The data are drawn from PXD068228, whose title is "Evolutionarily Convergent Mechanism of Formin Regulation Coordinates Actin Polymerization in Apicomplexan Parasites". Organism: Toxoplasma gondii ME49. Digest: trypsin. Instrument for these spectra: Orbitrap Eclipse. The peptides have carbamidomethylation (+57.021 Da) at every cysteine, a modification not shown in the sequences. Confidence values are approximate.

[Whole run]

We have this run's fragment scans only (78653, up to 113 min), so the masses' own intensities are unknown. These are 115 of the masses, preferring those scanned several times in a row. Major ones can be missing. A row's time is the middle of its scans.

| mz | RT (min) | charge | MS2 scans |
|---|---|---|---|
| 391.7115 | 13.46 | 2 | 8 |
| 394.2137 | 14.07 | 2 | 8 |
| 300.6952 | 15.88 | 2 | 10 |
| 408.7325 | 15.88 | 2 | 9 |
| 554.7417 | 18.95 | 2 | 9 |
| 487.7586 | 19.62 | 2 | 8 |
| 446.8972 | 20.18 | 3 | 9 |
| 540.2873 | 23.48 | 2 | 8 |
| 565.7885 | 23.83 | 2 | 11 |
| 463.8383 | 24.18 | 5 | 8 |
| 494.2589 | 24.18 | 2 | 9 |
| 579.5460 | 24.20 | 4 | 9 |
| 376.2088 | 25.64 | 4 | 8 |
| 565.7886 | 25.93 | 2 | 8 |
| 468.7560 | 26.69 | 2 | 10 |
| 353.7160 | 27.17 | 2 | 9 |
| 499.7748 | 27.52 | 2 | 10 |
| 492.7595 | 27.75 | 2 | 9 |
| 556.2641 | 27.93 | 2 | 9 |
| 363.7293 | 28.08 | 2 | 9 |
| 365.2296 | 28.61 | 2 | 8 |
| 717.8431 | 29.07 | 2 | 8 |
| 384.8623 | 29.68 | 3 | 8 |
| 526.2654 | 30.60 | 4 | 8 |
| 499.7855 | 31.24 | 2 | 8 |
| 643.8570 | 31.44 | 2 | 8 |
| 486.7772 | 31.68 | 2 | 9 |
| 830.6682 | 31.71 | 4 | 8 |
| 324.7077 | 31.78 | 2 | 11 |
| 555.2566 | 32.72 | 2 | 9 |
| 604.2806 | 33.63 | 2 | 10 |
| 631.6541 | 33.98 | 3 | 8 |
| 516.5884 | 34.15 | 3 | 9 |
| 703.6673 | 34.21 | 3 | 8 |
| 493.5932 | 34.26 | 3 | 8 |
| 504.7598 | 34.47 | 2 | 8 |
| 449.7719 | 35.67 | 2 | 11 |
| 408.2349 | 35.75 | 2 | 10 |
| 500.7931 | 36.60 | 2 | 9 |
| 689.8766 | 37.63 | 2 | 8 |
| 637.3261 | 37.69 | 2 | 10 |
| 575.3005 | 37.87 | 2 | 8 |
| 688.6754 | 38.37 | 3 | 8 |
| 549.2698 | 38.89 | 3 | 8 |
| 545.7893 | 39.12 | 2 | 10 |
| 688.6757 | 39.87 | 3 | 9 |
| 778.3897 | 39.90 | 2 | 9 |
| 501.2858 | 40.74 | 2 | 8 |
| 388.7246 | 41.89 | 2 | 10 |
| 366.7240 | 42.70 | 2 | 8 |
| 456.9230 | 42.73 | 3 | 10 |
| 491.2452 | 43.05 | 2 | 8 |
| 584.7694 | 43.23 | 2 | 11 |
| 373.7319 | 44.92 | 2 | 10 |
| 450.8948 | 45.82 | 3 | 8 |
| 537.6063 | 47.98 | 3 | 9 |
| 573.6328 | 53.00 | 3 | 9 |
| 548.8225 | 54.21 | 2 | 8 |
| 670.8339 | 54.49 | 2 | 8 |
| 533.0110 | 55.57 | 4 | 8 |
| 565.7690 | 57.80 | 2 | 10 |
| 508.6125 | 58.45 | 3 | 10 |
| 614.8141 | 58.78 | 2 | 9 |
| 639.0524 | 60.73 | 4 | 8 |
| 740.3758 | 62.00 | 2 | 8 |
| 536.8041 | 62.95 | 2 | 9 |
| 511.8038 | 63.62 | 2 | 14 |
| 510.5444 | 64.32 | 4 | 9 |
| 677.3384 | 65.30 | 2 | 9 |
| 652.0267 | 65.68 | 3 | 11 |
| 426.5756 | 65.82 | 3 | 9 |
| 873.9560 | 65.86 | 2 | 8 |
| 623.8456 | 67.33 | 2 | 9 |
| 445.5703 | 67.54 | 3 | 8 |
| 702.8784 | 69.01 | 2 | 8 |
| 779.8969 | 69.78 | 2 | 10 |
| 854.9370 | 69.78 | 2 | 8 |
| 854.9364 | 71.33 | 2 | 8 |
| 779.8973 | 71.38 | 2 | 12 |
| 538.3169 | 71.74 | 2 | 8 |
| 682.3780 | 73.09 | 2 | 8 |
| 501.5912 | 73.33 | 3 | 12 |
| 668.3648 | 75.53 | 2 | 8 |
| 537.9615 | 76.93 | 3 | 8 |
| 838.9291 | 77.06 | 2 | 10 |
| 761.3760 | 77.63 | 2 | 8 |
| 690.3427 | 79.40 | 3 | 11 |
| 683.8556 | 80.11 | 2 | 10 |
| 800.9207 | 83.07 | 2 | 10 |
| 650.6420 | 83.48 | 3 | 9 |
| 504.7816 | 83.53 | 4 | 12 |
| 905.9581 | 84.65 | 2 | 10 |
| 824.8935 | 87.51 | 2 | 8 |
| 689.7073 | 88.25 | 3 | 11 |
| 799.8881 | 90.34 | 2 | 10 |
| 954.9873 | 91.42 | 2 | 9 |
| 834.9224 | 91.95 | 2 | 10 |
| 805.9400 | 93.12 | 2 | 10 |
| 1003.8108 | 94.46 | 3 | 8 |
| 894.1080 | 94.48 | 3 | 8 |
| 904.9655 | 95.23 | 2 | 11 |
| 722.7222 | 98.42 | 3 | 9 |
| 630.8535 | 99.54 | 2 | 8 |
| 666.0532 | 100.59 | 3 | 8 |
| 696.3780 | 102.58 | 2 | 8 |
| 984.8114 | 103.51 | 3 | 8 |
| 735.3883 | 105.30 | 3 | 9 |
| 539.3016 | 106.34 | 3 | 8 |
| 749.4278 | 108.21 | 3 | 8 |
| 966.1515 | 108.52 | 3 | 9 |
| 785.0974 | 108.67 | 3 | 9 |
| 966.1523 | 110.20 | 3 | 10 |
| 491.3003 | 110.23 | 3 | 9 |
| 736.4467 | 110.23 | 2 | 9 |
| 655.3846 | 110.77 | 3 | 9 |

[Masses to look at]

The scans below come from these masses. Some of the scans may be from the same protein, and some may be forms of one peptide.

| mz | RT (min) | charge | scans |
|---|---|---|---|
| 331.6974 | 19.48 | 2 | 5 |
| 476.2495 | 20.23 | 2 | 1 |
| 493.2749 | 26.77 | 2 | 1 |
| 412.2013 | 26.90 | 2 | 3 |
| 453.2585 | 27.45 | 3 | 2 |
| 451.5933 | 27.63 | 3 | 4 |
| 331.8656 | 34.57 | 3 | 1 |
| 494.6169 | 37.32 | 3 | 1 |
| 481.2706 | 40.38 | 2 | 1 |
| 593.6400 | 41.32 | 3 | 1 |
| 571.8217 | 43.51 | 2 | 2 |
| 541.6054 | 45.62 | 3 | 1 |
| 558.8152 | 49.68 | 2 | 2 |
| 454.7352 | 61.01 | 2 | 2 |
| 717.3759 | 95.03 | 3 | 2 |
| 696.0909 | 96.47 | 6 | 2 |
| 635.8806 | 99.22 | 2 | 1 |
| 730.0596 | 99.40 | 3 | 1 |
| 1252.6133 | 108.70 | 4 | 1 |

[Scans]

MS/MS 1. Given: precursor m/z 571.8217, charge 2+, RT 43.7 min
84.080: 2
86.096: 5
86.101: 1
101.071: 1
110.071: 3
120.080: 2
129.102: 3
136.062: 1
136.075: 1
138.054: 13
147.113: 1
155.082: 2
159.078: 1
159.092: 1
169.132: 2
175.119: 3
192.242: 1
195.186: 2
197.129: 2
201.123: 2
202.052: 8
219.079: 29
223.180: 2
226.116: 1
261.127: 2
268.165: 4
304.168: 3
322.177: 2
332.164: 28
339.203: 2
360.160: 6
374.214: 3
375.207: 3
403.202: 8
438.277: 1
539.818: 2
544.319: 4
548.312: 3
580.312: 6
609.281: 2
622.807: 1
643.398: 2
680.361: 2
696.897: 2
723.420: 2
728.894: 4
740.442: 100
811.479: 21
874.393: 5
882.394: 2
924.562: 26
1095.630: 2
Ions assigned: 175.119 [y1], 374.214 [y4], 544.319 [y6], 740.442 [y8], 811.479 [y9], 924.562 [y10], 219.079 [b2], 332.164 [b3], 403.202 [b4], 723.420 [y8-NH3], 155.082 [b2-CH4SO], 268.165 [b3-CH4SO], 339.203 [b4-CH4SO], 304.168 [a3], 375.207 [a4], 539.818 [prec-CH4SO++], 169.132 [internal PV-CO], 197.129 [internal PV], 261.127 [internal M(+15.99)L], 86.096 [imm(L/I)]
Suggested sequence: AM(+15.99)LAPVAVAAGR (confident)

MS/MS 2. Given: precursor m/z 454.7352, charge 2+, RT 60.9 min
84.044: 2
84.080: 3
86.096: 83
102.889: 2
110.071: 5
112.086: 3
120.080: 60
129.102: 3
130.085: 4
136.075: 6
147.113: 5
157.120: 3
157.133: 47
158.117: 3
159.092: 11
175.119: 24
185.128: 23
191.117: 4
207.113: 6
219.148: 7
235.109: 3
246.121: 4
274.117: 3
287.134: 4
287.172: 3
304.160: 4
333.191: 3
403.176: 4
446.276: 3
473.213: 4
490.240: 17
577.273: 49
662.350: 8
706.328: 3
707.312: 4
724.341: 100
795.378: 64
Ions assigned: 175.119 [y1], 304.160 [y2], 490.240 [y3], 577.273 [y4], 724.341 [y5], 795.378 [y6], 185.128 [b2], 287.134 [y2-NH3], 473.213 [y3-NH3], 706.328 [y5-H2O], 707.312 [y5-NH3], 157.133 [a2], 207.113 [internal FS-CO], 235.109 [internal FS], 246.121 [internal SW-CO], 274.117 [internal SW], 84.044 [imm(E-H2O)], 86.096 [imm(L/I)], 112.086 [imm(R-NH3)], 120.080 [imm(F)], 159.092 [imm(W)]
Suggested sequence: LAFSWER (confident)

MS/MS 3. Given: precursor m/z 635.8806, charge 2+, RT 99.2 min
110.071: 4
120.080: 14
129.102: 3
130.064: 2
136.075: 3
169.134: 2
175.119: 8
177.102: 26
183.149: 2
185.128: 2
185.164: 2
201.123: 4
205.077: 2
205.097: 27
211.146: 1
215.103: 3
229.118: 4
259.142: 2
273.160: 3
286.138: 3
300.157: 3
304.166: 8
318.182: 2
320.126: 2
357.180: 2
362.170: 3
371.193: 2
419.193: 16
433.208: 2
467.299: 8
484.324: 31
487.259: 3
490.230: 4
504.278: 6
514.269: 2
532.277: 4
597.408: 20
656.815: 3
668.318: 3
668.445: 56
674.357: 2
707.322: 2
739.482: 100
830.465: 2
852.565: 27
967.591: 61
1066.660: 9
Ions assigned: 175.119 [y1], 484.324 [y4], 597.408 [y5], 668.445 [y6], 739.482 [y7], 852.565 [y8], 967.591 [y9], 1066.660 [y10], 205.097 [b2], 304.166 [b3], 419.193 [b4], 532.277 [b5], 674.357 [b7], 467.299 [y4-NH3], 514.269 [b5-H2O], 177.102 [a2], 504.278 [a5], 183.149 [internal LP-CO], 185.128 [internal IA], 201.123 [internal DI-CO], 211.146 [internal LP], 215.103 [internal VD], 229.118 [internal DI], 300.157 [internal DIA], 362.170 [internal FVD], 371.193 [internal DIAA], 120.080 [imm(F)]
Suggested sequence: GFVDIAALPVLR (confident)

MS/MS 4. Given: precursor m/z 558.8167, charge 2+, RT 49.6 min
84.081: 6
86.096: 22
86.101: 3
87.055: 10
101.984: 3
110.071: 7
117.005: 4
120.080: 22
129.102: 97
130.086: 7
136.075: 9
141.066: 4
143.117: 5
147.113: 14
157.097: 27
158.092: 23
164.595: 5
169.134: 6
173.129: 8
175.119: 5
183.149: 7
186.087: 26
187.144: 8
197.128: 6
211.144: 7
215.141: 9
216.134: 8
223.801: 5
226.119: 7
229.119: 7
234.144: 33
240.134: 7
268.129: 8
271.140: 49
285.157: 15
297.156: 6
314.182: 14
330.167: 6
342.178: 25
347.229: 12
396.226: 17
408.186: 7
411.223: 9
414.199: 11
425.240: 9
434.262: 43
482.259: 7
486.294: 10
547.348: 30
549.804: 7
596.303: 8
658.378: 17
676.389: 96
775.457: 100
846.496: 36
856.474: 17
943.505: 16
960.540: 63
Ions assigned: 147.113 [y1], 234.144 [y2], 347.229 [y3], 434.262 [y4], 547.348 [y5], 676.389 [y6], 775.457 [y7], 846.496 [y8], 960.540 [y9], 157.097 [b2], 271.140 [b3], 342.178 [b4], 130.086 [y1-NH3], 216.134 [y2-H2O], 658.378 [y6-H2O], 943.505 [y9-NH3], 129.102 [a2], 314.182 [a4], 158.092 [internal NA-CO], 186.087 [internal NA], 229.119 [internal VE], 285.157 [internal VNA], 330.167 [internal EIS], 414.199 [internal NAVE], 84.081 [imm(K-NH3)], 86.096 [imm(L/I)], 87.055 [imm(N)]
Suggested sequence: GVNAVEISISK (confident)

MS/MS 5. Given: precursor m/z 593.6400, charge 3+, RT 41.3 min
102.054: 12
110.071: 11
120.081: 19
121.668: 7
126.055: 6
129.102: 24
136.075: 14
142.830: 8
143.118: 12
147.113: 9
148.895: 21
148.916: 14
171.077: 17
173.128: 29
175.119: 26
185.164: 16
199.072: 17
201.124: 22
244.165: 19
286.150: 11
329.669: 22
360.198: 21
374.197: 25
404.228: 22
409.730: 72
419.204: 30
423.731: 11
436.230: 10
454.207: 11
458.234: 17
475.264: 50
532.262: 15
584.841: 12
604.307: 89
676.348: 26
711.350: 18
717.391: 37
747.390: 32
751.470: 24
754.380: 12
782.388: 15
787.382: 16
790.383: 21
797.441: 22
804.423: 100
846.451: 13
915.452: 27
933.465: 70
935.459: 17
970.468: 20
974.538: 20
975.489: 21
Ions assigned: 175.119 [y1], 404.228 [y3], 475.264 [y4], 604.307 [y5], 717.391 [y6], 804.423 [y7], 933.465 [y8], 419.204 [b3], 676.348 [b5], 747.390 [b6], 374.197 [b6++], 846.451 [b7], 423.731 [b7++], 975.489 [b8], 286.150 [y2-NH3], 458.234 [y4-NH3], 915.452 [y8-H2O], 329.669 [b5-H2O++], 173.128 [internal SL-CO], 201.124 [internal SL], 102.054 [imm(E)], 120.081 [imm(F)]
Suggested sequence: RFDKEAVESLEATQR (confident)

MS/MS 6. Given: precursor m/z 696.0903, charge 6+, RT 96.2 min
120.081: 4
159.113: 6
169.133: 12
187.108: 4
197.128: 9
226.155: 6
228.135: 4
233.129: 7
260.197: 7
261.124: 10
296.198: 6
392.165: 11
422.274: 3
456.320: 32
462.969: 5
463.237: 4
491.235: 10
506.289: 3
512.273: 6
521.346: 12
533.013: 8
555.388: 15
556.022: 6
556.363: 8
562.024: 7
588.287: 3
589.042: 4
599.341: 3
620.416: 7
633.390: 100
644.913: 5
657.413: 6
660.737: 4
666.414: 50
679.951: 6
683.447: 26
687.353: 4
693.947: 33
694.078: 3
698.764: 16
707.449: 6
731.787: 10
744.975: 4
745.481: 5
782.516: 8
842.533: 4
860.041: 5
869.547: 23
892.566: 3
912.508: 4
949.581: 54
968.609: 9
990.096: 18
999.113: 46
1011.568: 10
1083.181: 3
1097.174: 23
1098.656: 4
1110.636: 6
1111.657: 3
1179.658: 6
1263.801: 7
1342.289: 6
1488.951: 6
Ions assigned: none made
Suggested sequence: unassigned

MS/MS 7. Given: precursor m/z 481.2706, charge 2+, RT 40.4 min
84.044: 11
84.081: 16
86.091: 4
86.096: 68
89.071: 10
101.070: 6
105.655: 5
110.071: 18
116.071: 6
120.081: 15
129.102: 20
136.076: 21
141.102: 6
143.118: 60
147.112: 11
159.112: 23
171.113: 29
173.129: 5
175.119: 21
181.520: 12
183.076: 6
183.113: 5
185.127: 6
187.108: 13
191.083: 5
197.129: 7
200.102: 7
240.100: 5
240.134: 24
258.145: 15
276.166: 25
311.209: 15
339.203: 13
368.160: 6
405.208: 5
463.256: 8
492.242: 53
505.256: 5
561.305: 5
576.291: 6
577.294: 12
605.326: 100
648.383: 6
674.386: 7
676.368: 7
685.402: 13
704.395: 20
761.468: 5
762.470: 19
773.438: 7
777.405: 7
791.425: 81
Ions assigned: 175.119 [y1], 276.166 [y2], 405.208 [y3], 492.242 [y4], 605.326 [y5], 704.395 [y6], 791.425 [y7], 171.113 [b2], 258.145 [b3], 240.134 [b3-H2O], 339.203 [b4-H2O], 143.118 [a2], 159.112 [internal SV-CO], 187.108 [internal SV], 84.044 [imm(E-H2O)], 86.096 [imm(L/I)]
Suggested sequence: GLSVLSETR (confident)

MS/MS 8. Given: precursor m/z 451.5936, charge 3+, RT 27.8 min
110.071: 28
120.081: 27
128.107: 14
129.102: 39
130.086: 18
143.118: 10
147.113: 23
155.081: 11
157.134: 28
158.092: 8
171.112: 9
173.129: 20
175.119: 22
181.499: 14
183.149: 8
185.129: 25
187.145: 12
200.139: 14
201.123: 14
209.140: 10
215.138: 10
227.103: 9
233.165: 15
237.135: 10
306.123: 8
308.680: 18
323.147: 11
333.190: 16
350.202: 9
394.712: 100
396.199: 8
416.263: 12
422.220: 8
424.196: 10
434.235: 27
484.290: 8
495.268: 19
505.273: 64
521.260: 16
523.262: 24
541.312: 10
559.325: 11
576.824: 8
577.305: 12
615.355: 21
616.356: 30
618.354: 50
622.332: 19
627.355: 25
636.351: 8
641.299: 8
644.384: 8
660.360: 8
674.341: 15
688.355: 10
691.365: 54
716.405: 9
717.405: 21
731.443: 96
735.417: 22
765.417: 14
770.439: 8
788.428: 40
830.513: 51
Ions assigned: 175.119 [y1], 333.190 [y3], 434.235 [y4], 505.273 [y5], 618.354 [y6], 731.443 [y7], 830.513 [y8], 484.290 [y9++], 541.312 [y10++], 576.824 [y11++], 627.355 [y12++], 201.123 [b2], 523.262 [b5], 622.332 [b6], 735.417 [b7], 158.092 [y1-NH3], 717.405 [b7-H2O], 173.129 [a2], 495.268 [a5], 157.134 [internal IA-CO], 185.129 [internal IA], 209.140 [internal HV-CO], 237.135 [internal HV], 323.147 [internal ANH], 424.196 [internal TANH], 110.071 [imm(H)]
Suggested sequence: VTANHVLIATGTR (confident)

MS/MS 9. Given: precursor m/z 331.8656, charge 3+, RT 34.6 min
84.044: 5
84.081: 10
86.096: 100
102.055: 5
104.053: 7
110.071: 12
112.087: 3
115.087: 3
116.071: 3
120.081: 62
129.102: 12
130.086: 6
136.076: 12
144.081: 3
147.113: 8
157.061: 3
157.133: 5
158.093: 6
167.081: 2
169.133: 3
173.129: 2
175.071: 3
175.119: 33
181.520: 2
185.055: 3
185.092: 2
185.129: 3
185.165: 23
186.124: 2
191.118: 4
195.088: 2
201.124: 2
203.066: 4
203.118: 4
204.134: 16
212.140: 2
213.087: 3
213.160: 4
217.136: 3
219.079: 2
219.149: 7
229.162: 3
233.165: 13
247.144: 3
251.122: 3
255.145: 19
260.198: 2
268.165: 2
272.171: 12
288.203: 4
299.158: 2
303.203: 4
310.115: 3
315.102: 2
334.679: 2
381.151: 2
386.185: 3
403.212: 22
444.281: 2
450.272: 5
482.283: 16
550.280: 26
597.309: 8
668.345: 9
Ions assigned: 175.119 [y1], 288.203 [y2], 482.283 [y4], 597.309 [y5], 299.158 [y5++], 668.345 [y6], 334.679 [y6++], 213.160 [b2], 158.093 [y1-NH3], 185.165 [a2], 310.115 [internal DGH], 381.151 [internal ADGH], 86.096 [imm(L/I)], 110.071 [imm(H)], 112.087 [imm(R-NH3)]
Suggested sequence: LVLADGHLR (confident)

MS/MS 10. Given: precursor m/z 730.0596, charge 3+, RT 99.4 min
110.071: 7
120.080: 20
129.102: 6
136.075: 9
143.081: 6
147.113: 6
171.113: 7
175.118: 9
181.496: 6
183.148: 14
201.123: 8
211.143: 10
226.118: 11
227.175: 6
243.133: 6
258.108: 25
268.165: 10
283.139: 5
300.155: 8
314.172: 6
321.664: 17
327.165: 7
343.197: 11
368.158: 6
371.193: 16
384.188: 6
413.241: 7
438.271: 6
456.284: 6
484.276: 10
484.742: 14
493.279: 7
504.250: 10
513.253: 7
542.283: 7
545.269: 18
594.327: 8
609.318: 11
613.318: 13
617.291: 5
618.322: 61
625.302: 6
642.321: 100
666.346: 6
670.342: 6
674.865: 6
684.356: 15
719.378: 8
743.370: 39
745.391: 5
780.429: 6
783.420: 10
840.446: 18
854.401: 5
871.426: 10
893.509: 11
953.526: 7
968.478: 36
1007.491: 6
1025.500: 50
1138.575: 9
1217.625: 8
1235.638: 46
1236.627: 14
Ions assigned: 175.118 [y1], 545.269 [y5], 642.321 [y6], 321.664 [y6++], 743.370 [y7], 871.426 [y8], 968.478 [y9], 484.742 [y9++], 1025.500 [y10], 513.253 [y10++], 1138.575 [y11], 1235.638 [y12], 618.322 [y12++], 674.865 [y13++], 143.081 [b2], 258.108 [b3], 371.193 [b4], 484.276 [b5], 613.318 [b6], 684.356 [b7], 783.420 [b8], 840.446 [b9], 953.526 [b10], 854.401 [y8-NH3], 1007.491 [y10-H2O], 504.250 [y10-H2O++], 1217.625 [y12-H2O], 609.318 [y12-H2O++], 666.346 [b7-H2O], 343.197 [a4], 456.284 [a5], 171.113 [internal AV], 183.148 [internal LP-CO], 211.143 [internal LP], 226.118 [internal PQ], 227.175 [internal LL], 243.133 [internal LE], 268.165 [internal GLP], 283.139 [internal GPQ], 300.155 [internal ADL], 314.172 [internal LEA], 327.165 [internal PQT], 384.188 [internal GPQT], 413.241 [internal ADLL], 493.279 [internal PLGPQ], 594.327 [internal PLGPQT]
Suggested sequence: AADLLEAVGLPLGPQTPPGSER (confident)

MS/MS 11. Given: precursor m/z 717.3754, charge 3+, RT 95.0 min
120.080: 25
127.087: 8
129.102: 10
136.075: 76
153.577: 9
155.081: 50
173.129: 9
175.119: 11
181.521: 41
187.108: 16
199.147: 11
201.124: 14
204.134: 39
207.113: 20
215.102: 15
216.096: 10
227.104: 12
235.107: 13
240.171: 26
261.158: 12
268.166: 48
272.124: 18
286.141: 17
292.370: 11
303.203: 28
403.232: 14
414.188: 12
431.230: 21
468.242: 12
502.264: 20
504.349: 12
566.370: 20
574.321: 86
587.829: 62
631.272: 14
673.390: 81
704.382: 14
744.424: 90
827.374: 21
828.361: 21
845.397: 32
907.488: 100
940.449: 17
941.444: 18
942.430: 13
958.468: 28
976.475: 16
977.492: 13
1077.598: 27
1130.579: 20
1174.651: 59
Ions assigned: 204.134 [y2], 303.203 [y3], 574.321 [y6], 673.390 [y7], 744.424 [y8], 907.488 [y9], 1077.598 [y11], 1174.651 [y12], 587.829 [y12++], 215.102 [b2], 286.141 [b3], 976.475 [b9], 129.102 [y1-H2O], 958.468 [b9-H2O], 187.108 [a2], 127.087 [internal PG-CO], 155.081 [internal PG], 173.129 [internal SI-CO], 199.147 [internal VV], 201.124 [internal SI], 207.113 [internal YA-CO], 216.096 [internal NT], 235.107 [internal YA], 268.166 [internal IPG], 272.124 [internal VGD], 431.230 [internal PGIY], 502.264 [internal PGIYA], 120.080 [imm(F)], 136.075 [imm(Y)]
Suggested sequence: VDAFQNTSIPGIYAVGDVVGK (confident)

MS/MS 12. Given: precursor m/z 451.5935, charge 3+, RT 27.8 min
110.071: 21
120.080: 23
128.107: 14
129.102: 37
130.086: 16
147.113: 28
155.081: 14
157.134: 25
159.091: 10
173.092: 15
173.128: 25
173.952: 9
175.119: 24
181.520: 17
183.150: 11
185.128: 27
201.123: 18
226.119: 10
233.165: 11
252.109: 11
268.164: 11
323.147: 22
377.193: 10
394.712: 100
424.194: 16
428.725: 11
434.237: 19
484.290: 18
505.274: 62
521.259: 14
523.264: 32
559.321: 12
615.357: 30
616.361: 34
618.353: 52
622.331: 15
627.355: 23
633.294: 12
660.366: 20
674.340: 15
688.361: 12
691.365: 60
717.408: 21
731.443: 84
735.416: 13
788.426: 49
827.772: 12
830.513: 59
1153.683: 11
The same precursor as scan 8 and at about the same time. Shared peaks include scan 8's y1, y4, y5, y6, y7, y8, y9++ and y12++.
Ions assigned: 175.119 [y1], 434.237 [y4], 505.274 [y5], 618.353 [y6], 731.443 [y7], 830.513 [y8], 484.290 [y9++], 627.355 [y12++], 201.123 [b2], 523.264 [b5], 622.331 [b6], 735.416 [b7], 717.408 [b7-H2O], 173.128 [a2], 155.081 [internal TA-H2O], 157.134 [internal IA-CO], 173.092 [internal TA], 185.128 [internal IA], 252.109 [internal NH], 323.147 [internal ANH], 424.194 [internal TANH], 110.071 [imm(H)]
Suggested sequence: VTANHVLIATGTR (confident)

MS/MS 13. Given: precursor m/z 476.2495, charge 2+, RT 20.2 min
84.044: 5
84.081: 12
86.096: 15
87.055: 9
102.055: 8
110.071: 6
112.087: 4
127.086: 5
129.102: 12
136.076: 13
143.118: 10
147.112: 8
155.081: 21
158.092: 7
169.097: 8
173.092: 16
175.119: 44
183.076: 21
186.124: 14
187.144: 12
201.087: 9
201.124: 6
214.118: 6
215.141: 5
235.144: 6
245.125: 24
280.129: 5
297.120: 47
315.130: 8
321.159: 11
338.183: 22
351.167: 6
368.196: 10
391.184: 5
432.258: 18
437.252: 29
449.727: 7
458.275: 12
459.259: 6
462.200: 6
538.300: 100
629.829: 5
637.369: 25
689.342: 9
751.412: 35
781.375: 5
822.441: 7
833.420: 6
Ions assigned: 175.119 [y1], 338.183 [y2], 437.252 [y3], 538.300 [y4], 637.369 [y5], 751.412 [y6], 822.441 [y7], 201.087 [b2], 315.130 [b3], 158.092 [y1-NH3], 321.159 [y2-NH3], 183.076 [b2-H2O], 297.120 [b3-H2O], 102.055 [a1], 173.092 [a2], 186.124 [internal NV-CO], 201.124 [internal VT], 214.118 [internal NV], 84.044 [imm(E-H2O)], 87.055 [imm(N)], 112.087 [imm(R-NH3)], 136.076 [imm(Y)]
Suggested sequence: EANVTVYR (confident)

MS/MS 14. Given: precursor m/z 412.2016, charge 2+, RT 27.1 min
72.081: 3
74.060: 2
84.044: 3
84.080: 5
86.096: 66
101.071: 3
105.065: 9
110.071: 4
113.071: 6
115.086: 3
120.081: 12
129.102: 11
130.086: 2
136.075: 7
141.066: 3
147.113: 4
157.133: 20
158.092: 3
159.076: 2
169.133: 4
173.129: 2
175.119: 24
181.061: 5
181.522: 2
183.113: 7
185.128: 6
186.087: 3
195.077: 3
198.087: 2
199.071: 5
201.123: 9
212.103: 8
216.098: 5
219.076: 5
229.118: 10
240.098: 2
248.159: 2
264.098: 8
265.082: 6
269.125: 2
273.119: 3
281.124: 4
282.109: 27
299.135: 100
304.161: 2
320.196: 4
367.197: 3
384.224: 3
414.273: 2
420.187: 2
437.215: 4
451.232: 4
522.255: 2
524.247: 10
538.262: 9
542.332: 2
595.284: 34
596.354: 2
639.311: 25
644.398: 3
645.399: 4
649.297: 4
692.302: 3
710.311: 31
Ions assigned: 175.119 [y1], 437.215 [y3], 524.247 [y4], 595.284 [y5], 710.311 [y6], 229.118 [b2], 158.092 [y1-NH3], 273.119 [y2-NH3], 420.187 [y3-NH3], 692.302 [y6-H2O], 201.123 [a2], 86.096 [imm(L/I)], 120.081 [imm(F)]
Suggested sequence: LDASFDR (confident)

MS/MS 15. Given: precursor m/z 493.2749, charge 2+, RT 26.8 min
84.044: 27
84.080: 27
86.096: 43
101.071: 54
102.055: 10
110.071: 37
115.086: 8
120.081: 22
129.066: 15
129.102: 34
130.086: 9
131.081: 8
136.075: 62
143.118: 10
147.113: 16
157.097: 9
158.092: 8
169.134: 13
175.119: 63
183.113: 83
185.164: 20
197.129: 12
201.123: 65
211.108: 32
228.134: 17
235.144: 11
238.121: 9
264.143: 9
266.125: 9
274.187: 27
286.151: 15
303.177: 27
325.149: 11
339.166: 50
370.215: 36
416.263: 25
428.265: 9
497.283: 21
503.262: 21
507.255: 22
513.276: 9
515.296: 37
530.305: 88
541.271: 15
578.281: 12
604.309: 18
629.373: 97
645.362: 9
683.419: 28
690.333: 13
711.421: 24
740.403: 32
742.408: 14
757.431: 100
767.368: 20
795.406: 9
Ions assigned: 175.119 [y1], 303.177 [y2], 416.263 [y3], 530.305 [y4], 629.373 [y5], 757.431 [y6], 158.092 [y1-NH3], 286.151 [y2-NH3], 513.276 [y4-NH3], 740.403 [y6-NH3], 211.108 [b2-H2O], 339.166 [b3-H2O], 102.055 [a1], 201.123 [a2], 228.134 [internal VQ], 84.044 [imm(E-H2O)], 86.096 [imm(L/I)], 101.071 [imm(Q)]
Suggested sequence: EVQVNLQR (confident)

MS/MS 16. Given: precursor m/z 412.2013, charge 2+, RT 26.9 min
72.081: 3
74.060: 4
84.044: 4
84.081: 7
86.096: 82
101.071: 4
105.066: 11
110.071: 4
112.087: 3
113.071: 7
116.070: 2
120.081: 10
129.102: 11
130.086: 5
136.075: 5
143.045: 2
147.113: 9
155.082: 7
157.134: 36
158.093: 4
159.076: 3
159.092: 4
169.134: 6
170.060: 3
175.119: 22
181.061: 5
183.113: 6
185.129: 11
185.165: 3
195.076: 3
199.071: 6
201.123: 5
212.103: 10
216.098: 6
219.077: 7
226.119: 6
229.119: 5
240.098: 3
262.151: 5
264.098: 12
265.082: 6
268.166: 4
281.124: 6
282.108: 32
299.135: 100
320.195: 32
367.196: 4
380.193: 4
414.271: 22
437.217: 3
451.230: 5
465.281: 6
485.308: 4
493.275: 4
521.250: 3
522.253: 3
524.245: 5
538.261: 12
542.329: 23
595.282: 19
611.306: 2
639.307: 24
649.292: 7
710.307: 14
Same precursor as scan 14 and at about the same time. Recurring here: scan 14's b2, y1, y3, y4, y5 and y6.
Ions assigned: 175.119 [y1], 437.217 [y3], 524.245 [y4], 595.282 [y5], 710.307 [y6], 229.119 [b2], 649.292 [b6], 158.093 [y1-NH3], 201.123 [a2], 86.096 [imm(L/I)], 112.087 [imm(R-NH3)], 120.081 [imm(F)]
Suggested sequence: LDASFDR (confident)

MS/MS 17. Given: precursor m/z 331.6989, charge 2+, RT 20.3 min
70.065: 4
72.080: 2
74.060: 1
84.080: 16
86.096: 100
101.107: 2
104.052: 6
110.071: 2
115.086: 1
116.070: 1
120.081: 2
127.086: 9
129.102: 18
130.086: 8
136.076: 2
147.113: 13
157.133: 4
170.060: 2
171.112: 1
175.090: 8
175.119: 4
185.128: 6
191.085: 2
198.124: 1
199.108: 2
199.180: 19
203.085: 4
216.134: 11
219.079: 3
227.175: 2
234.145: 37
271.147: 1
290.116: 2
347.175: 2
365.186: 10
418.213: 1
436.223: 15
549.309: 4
Ions assigned: none made
Suggested sequence: no confident match

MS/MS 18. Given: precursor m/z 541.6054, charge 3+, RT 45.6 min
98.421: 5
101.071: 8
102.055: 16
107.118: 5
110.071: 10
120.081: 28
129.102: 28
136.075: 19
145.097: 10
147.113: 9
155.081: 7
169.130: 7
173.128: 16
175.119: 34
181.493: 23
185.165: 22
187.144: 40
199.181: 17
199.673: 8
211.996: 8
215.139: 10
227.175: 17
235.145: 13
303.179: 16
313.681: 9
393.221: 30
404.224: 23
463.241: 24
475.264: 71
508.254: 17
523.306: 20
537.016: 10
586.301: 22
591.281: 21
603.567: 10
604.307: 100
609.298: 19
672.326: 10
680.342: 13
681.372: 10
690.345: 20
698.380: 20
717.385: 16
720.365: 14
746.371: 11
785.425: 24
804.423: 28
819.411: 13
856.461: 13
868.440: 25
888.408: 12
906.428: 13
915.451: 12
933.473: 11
Relative to scan 5, the neutral mass is about 156.10 Da lighter. The peaks in common include that scan's y1, y3, y4, y5, y6, y7 and y8. Moved by the same mass: that scan's b6 to 591.281 (b5 here), b7 to 690.345 (b6 here).
Ions assigned: 175.119 [y1], 303.179 [y2], 404.224 [y3], 475.264 [y4], 604.307 [y5], 717.385 [y6], 804.423 [y7], 933.473 [y8], 591.281 [b5], 690.345 [b6], 906.428 [b8], 586.301 [y5-H2O], 915.451 [y8-H2O], 508.254 [y9-NH3++], 672.326 [b6-H2O], 888.408 [b8-H2O], 101.071 [imm(Q)], 102.055 [imm(E)], 120.081 [imm(F)]
Suggested sequence: FDKEAVESLEATQR (confident)

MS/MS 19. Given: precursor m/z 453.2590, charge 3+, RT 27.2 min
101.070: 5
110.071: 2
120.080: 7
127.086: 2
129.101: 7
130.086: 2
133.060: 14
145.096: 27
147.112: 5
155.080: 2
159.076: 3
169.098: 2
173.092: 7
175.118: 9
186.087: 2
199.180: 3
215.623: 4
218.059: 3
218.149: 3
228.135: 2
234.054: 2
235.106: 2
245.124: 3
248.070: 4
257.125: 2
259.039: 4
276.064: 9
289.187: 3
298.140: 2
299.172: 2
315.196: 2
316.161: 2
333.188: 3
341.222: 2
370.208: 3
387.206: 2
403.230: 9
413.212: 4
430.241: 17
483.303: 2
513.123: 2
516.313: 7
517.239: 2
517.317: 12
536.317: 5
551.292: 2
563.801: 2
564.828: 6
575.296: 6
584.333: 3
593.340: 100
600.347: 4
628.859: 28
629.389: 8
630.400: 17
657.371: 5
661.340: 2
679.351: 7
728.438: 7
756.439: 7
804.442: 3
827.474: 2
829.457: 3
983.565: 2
Ions assigned: 147.112 [y1], 218.149 [y2], 289.187 [y3], 145.096 [y3++], 600.347 [y13++], 159.076 [b2], 129.101 [y1-H2O], 130.086 [y1-NH3]
Suggested sequence: ASRGGLRAAAGTAAK (unlikely)

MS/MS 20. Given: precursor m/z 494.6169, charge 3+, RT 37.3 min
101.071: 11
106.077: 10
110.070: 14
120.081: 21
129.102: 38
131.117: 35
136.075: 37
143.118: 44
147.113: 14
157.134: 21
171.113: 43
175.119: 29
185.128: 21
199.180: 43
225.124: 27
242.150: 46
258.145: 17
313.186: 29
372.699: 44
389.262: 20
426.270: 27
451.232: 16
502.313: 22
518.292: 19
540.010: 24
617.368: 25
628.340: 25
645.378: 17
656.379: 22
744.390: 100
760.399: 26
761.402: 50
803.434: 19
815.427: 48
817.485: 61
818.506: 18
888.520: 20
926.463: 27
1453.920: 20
Ions assigned: 147.113 [y1], 518.292 [y4], 744.390 [y6], 372.699 [y6++], 815.427 [y7], 242.150 [b2], 313.186 [b3], 426.270 [b4], 129.102 [y1-H2O], 926.463 [y8-NH3], 225.124 [b2-NH3], 817.485 [b8-H2O], 101.071 [imm(Q)]
Suggested sequence: LQALLQAPEENKK (confident)

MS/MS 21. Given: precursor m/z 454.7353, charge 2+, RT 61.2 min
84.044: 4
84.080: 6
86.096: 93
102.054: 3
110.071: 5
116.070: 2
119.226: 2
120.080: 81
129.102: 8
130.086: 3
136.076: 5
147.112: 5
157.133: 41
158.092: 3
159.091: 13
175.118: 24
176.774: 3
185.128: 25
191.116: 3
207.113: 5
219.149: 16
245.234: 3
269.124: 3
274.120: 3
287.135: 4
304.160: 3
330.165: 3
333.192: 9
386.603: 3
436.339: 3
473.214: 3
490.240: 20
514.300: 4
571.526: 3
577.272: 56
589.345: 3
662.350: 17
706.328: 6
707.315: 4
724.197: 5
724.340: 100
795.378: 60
Same precursor as scan 2 and at about the same time. Recurring here: that scan's b2, y1, y2, y3, y4, y5 and y6.
Ions assigned: 175.118 [y1], 304.160 [y2], 490.240 [y3], 577.272 [y4], 724.340 [y5], 795.378 [y6], 185.128 [b2], 158.092 [y1-NH3], 287.135 [y2-NH3], 473.214 [y3-NH3], 706.328 [y5-H2O], 707.315 [y5-NH3], 157.133 [a2], 274.120 [internal SW], 84.044 [imm(E-H2O)], 86.096 [imm(L/I)], 102.054 [imm(E)], 120.080 [imm(F)], 159.091 [imm(W)]
Suggested sequence: LAFSWER (confident)

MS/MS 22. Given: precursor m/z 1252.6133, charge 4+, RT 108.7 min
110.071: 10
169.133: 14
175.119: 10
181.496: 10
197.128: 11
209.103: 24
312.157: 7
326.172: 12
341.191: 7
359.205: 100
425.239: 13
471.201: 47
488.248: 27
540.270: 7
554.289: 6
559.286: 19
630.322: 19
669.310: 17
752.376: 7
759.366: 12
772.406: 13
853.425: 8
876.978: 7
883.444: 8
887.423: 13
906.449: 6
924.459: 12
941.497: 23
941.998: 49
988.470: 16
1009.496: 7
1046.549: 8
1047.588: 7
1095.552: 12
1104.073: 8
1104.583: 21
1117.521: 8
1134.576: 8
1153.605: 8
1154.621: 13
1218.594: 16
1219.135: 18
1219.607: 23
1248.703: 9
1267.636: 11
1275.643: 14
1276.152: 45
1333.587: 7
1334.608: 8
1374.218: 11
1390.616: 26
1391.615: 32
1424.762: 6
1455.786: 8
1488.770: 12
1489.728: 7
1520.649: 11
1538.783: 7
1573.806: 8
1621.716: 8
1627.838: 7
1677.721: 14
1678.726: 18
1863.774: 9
Ions assigned: none made
Suggested sequence: unassigned

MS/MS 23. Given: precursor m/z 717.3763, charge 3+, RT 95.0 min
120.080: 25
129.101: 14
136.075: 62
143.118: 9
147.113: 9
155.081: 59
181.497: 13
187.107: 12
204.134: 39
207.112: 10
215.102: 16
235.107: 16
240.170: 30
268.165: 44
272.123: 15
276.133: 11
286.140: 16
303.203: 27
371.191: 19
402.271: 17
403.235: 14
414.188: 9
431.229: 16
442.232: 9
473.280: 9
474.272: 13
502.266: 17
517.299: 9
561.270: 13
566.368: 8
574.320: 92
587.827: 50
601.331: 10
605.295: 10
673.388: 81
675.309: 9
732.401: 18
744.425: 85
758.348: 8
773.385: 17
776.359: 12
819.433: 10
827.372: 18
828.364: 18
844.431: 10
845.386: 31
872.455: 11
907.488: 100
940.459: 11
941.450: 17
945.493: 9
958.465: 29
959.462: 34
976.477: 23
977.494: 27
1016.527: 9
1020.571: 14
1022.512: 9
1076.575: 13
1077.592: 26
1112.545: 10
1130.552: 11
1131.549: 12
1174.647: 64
The same precursor as scan 11 and at about the same time. Shared peaks include that scan's y3, y6, y7, y8, y9, y11, y12 and y12++.
Ions assigned: 147.113 [y1], 204.134 [y2], 303.203 [y3], 402.271 [y4], 517.299 [y5], 574.320 [y6], 673.388 [y7], 744.425 [y8], 907.488 [y9], 1020.571 [y10], 1077.592 [y11], 1174.647 [y12], 587.827 [y12++], 215.102 [b2], 286.140 [b3], 561.270 [b5], 675.309 [b6], 776.359 [b7], 976.477 [b9], 1130.552 [b11], 129.101 [y1-H2O], 758.348 [b7-H2O], 845.386 [b8-H2O], 958.465 [b9-H2O], 1112.545 [b11-H2O], 187.107 [a2], 155.081 [internal PG], 207.112 [internal YA-CO], 235.107 [internal YA], 268.165 [internal IPG], 272.123 [internal VGD], 276.133 [internal FQ], 371.191 [internal VGDV], 431.229 [internal PGIY], 502.266 [internal PGIYA], 601.331 [internal PGIYAV], 120.080 [imm(F)], 136.075 [imm(Y)], 959.462 [b9-H2O iso1], 1131.549 [b11 iso1]
Suggested sequence: VDAFQNTSIPGIYAVGDVVGK (confident)

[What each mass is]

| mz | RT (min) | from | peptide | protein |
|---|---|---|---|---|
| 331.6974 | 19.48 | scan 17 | no label | - |
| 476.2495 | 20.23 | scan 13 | EANVTVYR | NADPH-glutathione reductase (S8G8P1) |
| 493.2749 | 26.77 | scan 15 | EVQVNLQR | Uncharacterized protein (S8EU38) |
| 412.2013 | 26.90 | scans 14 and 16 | LDASFDR | NADPH-glutathione reductase (S8G8P1) |
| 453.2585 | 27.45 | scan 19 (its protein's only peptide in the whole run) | ASRGGLRAAAGTAAK (only a guess) | Uncharacterized protein (S8GGR6), if the peptide is right (rests on one peptide) |
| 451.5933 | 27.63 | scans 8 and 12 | VTANHVLIATGTR | NADPH-glutathione reductase (S8G8P1) |
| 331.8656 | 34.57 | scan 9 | LVLADGHLR | Uncharacterized protein (S8EU38) |
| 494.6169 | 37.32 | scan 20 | LQALLQAPEENKK | Uncharacterized protein (S8EU38) |
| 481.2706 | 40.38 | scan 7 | GLSVLSETR | Uncharacterized protein (S8EU38) |
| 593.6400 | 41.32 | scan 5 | RFDKEAVESLEATQR | NADPH-glutathione reductase (S8G8P1) |
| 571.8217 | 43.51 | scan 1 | AM(+15.99)LAPVAVAAGR | NADPH-glutathione reductase (S8G8P1) |
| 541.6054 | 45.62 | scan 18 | FDKEAVESLEATQR | NADPH-glutathione reductase (S8G8P1) |
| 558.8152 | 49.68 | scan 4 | GVNAVEISISK | NADPH-glutathione reductase (S8G8P1) |
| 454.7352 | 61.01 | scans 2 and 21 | LAFSWER | NADPH-glutathione reductase (S8G8P1) |
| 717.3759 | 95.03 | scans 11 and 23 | VDAFQNTSIPGIYAVGDVVGK | NADPH-glutathione reductase (S8G8P1) |
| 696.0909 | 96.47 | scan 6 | no label | - |
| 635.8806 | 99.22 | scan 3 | GFVDIAALPVLR | Uncharacterized protein (S8EU38) |
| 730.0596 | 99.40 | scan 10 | AADLLEAVGLPLGPQTPPGSER | Uncharacterized protein (S8EU38) |
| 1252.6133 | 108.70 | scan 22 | no label | - |

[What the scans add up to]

- Scans 1, 2, 4, 5, 8, 11, 12, 13, 14, 16, 18, 21 and 23: 9 peptides of NADPH-glutathione reductase (TGME49_219130, S8G8P1). These scans cover residues 185-191, 213-220, 225-231, 261-273, 336-350, 359-369 and 444-476 of its 639 residues.
- Scans 3, 7, 9, 10, 15 and 20: 6 peptides of Uncharacterized protein (TGME49_313770, S8EU38). These scans cover residues 272-283, 604-611, 626-634, 745-753, 1106-1118 and 1388-1409 of its 1480 residues.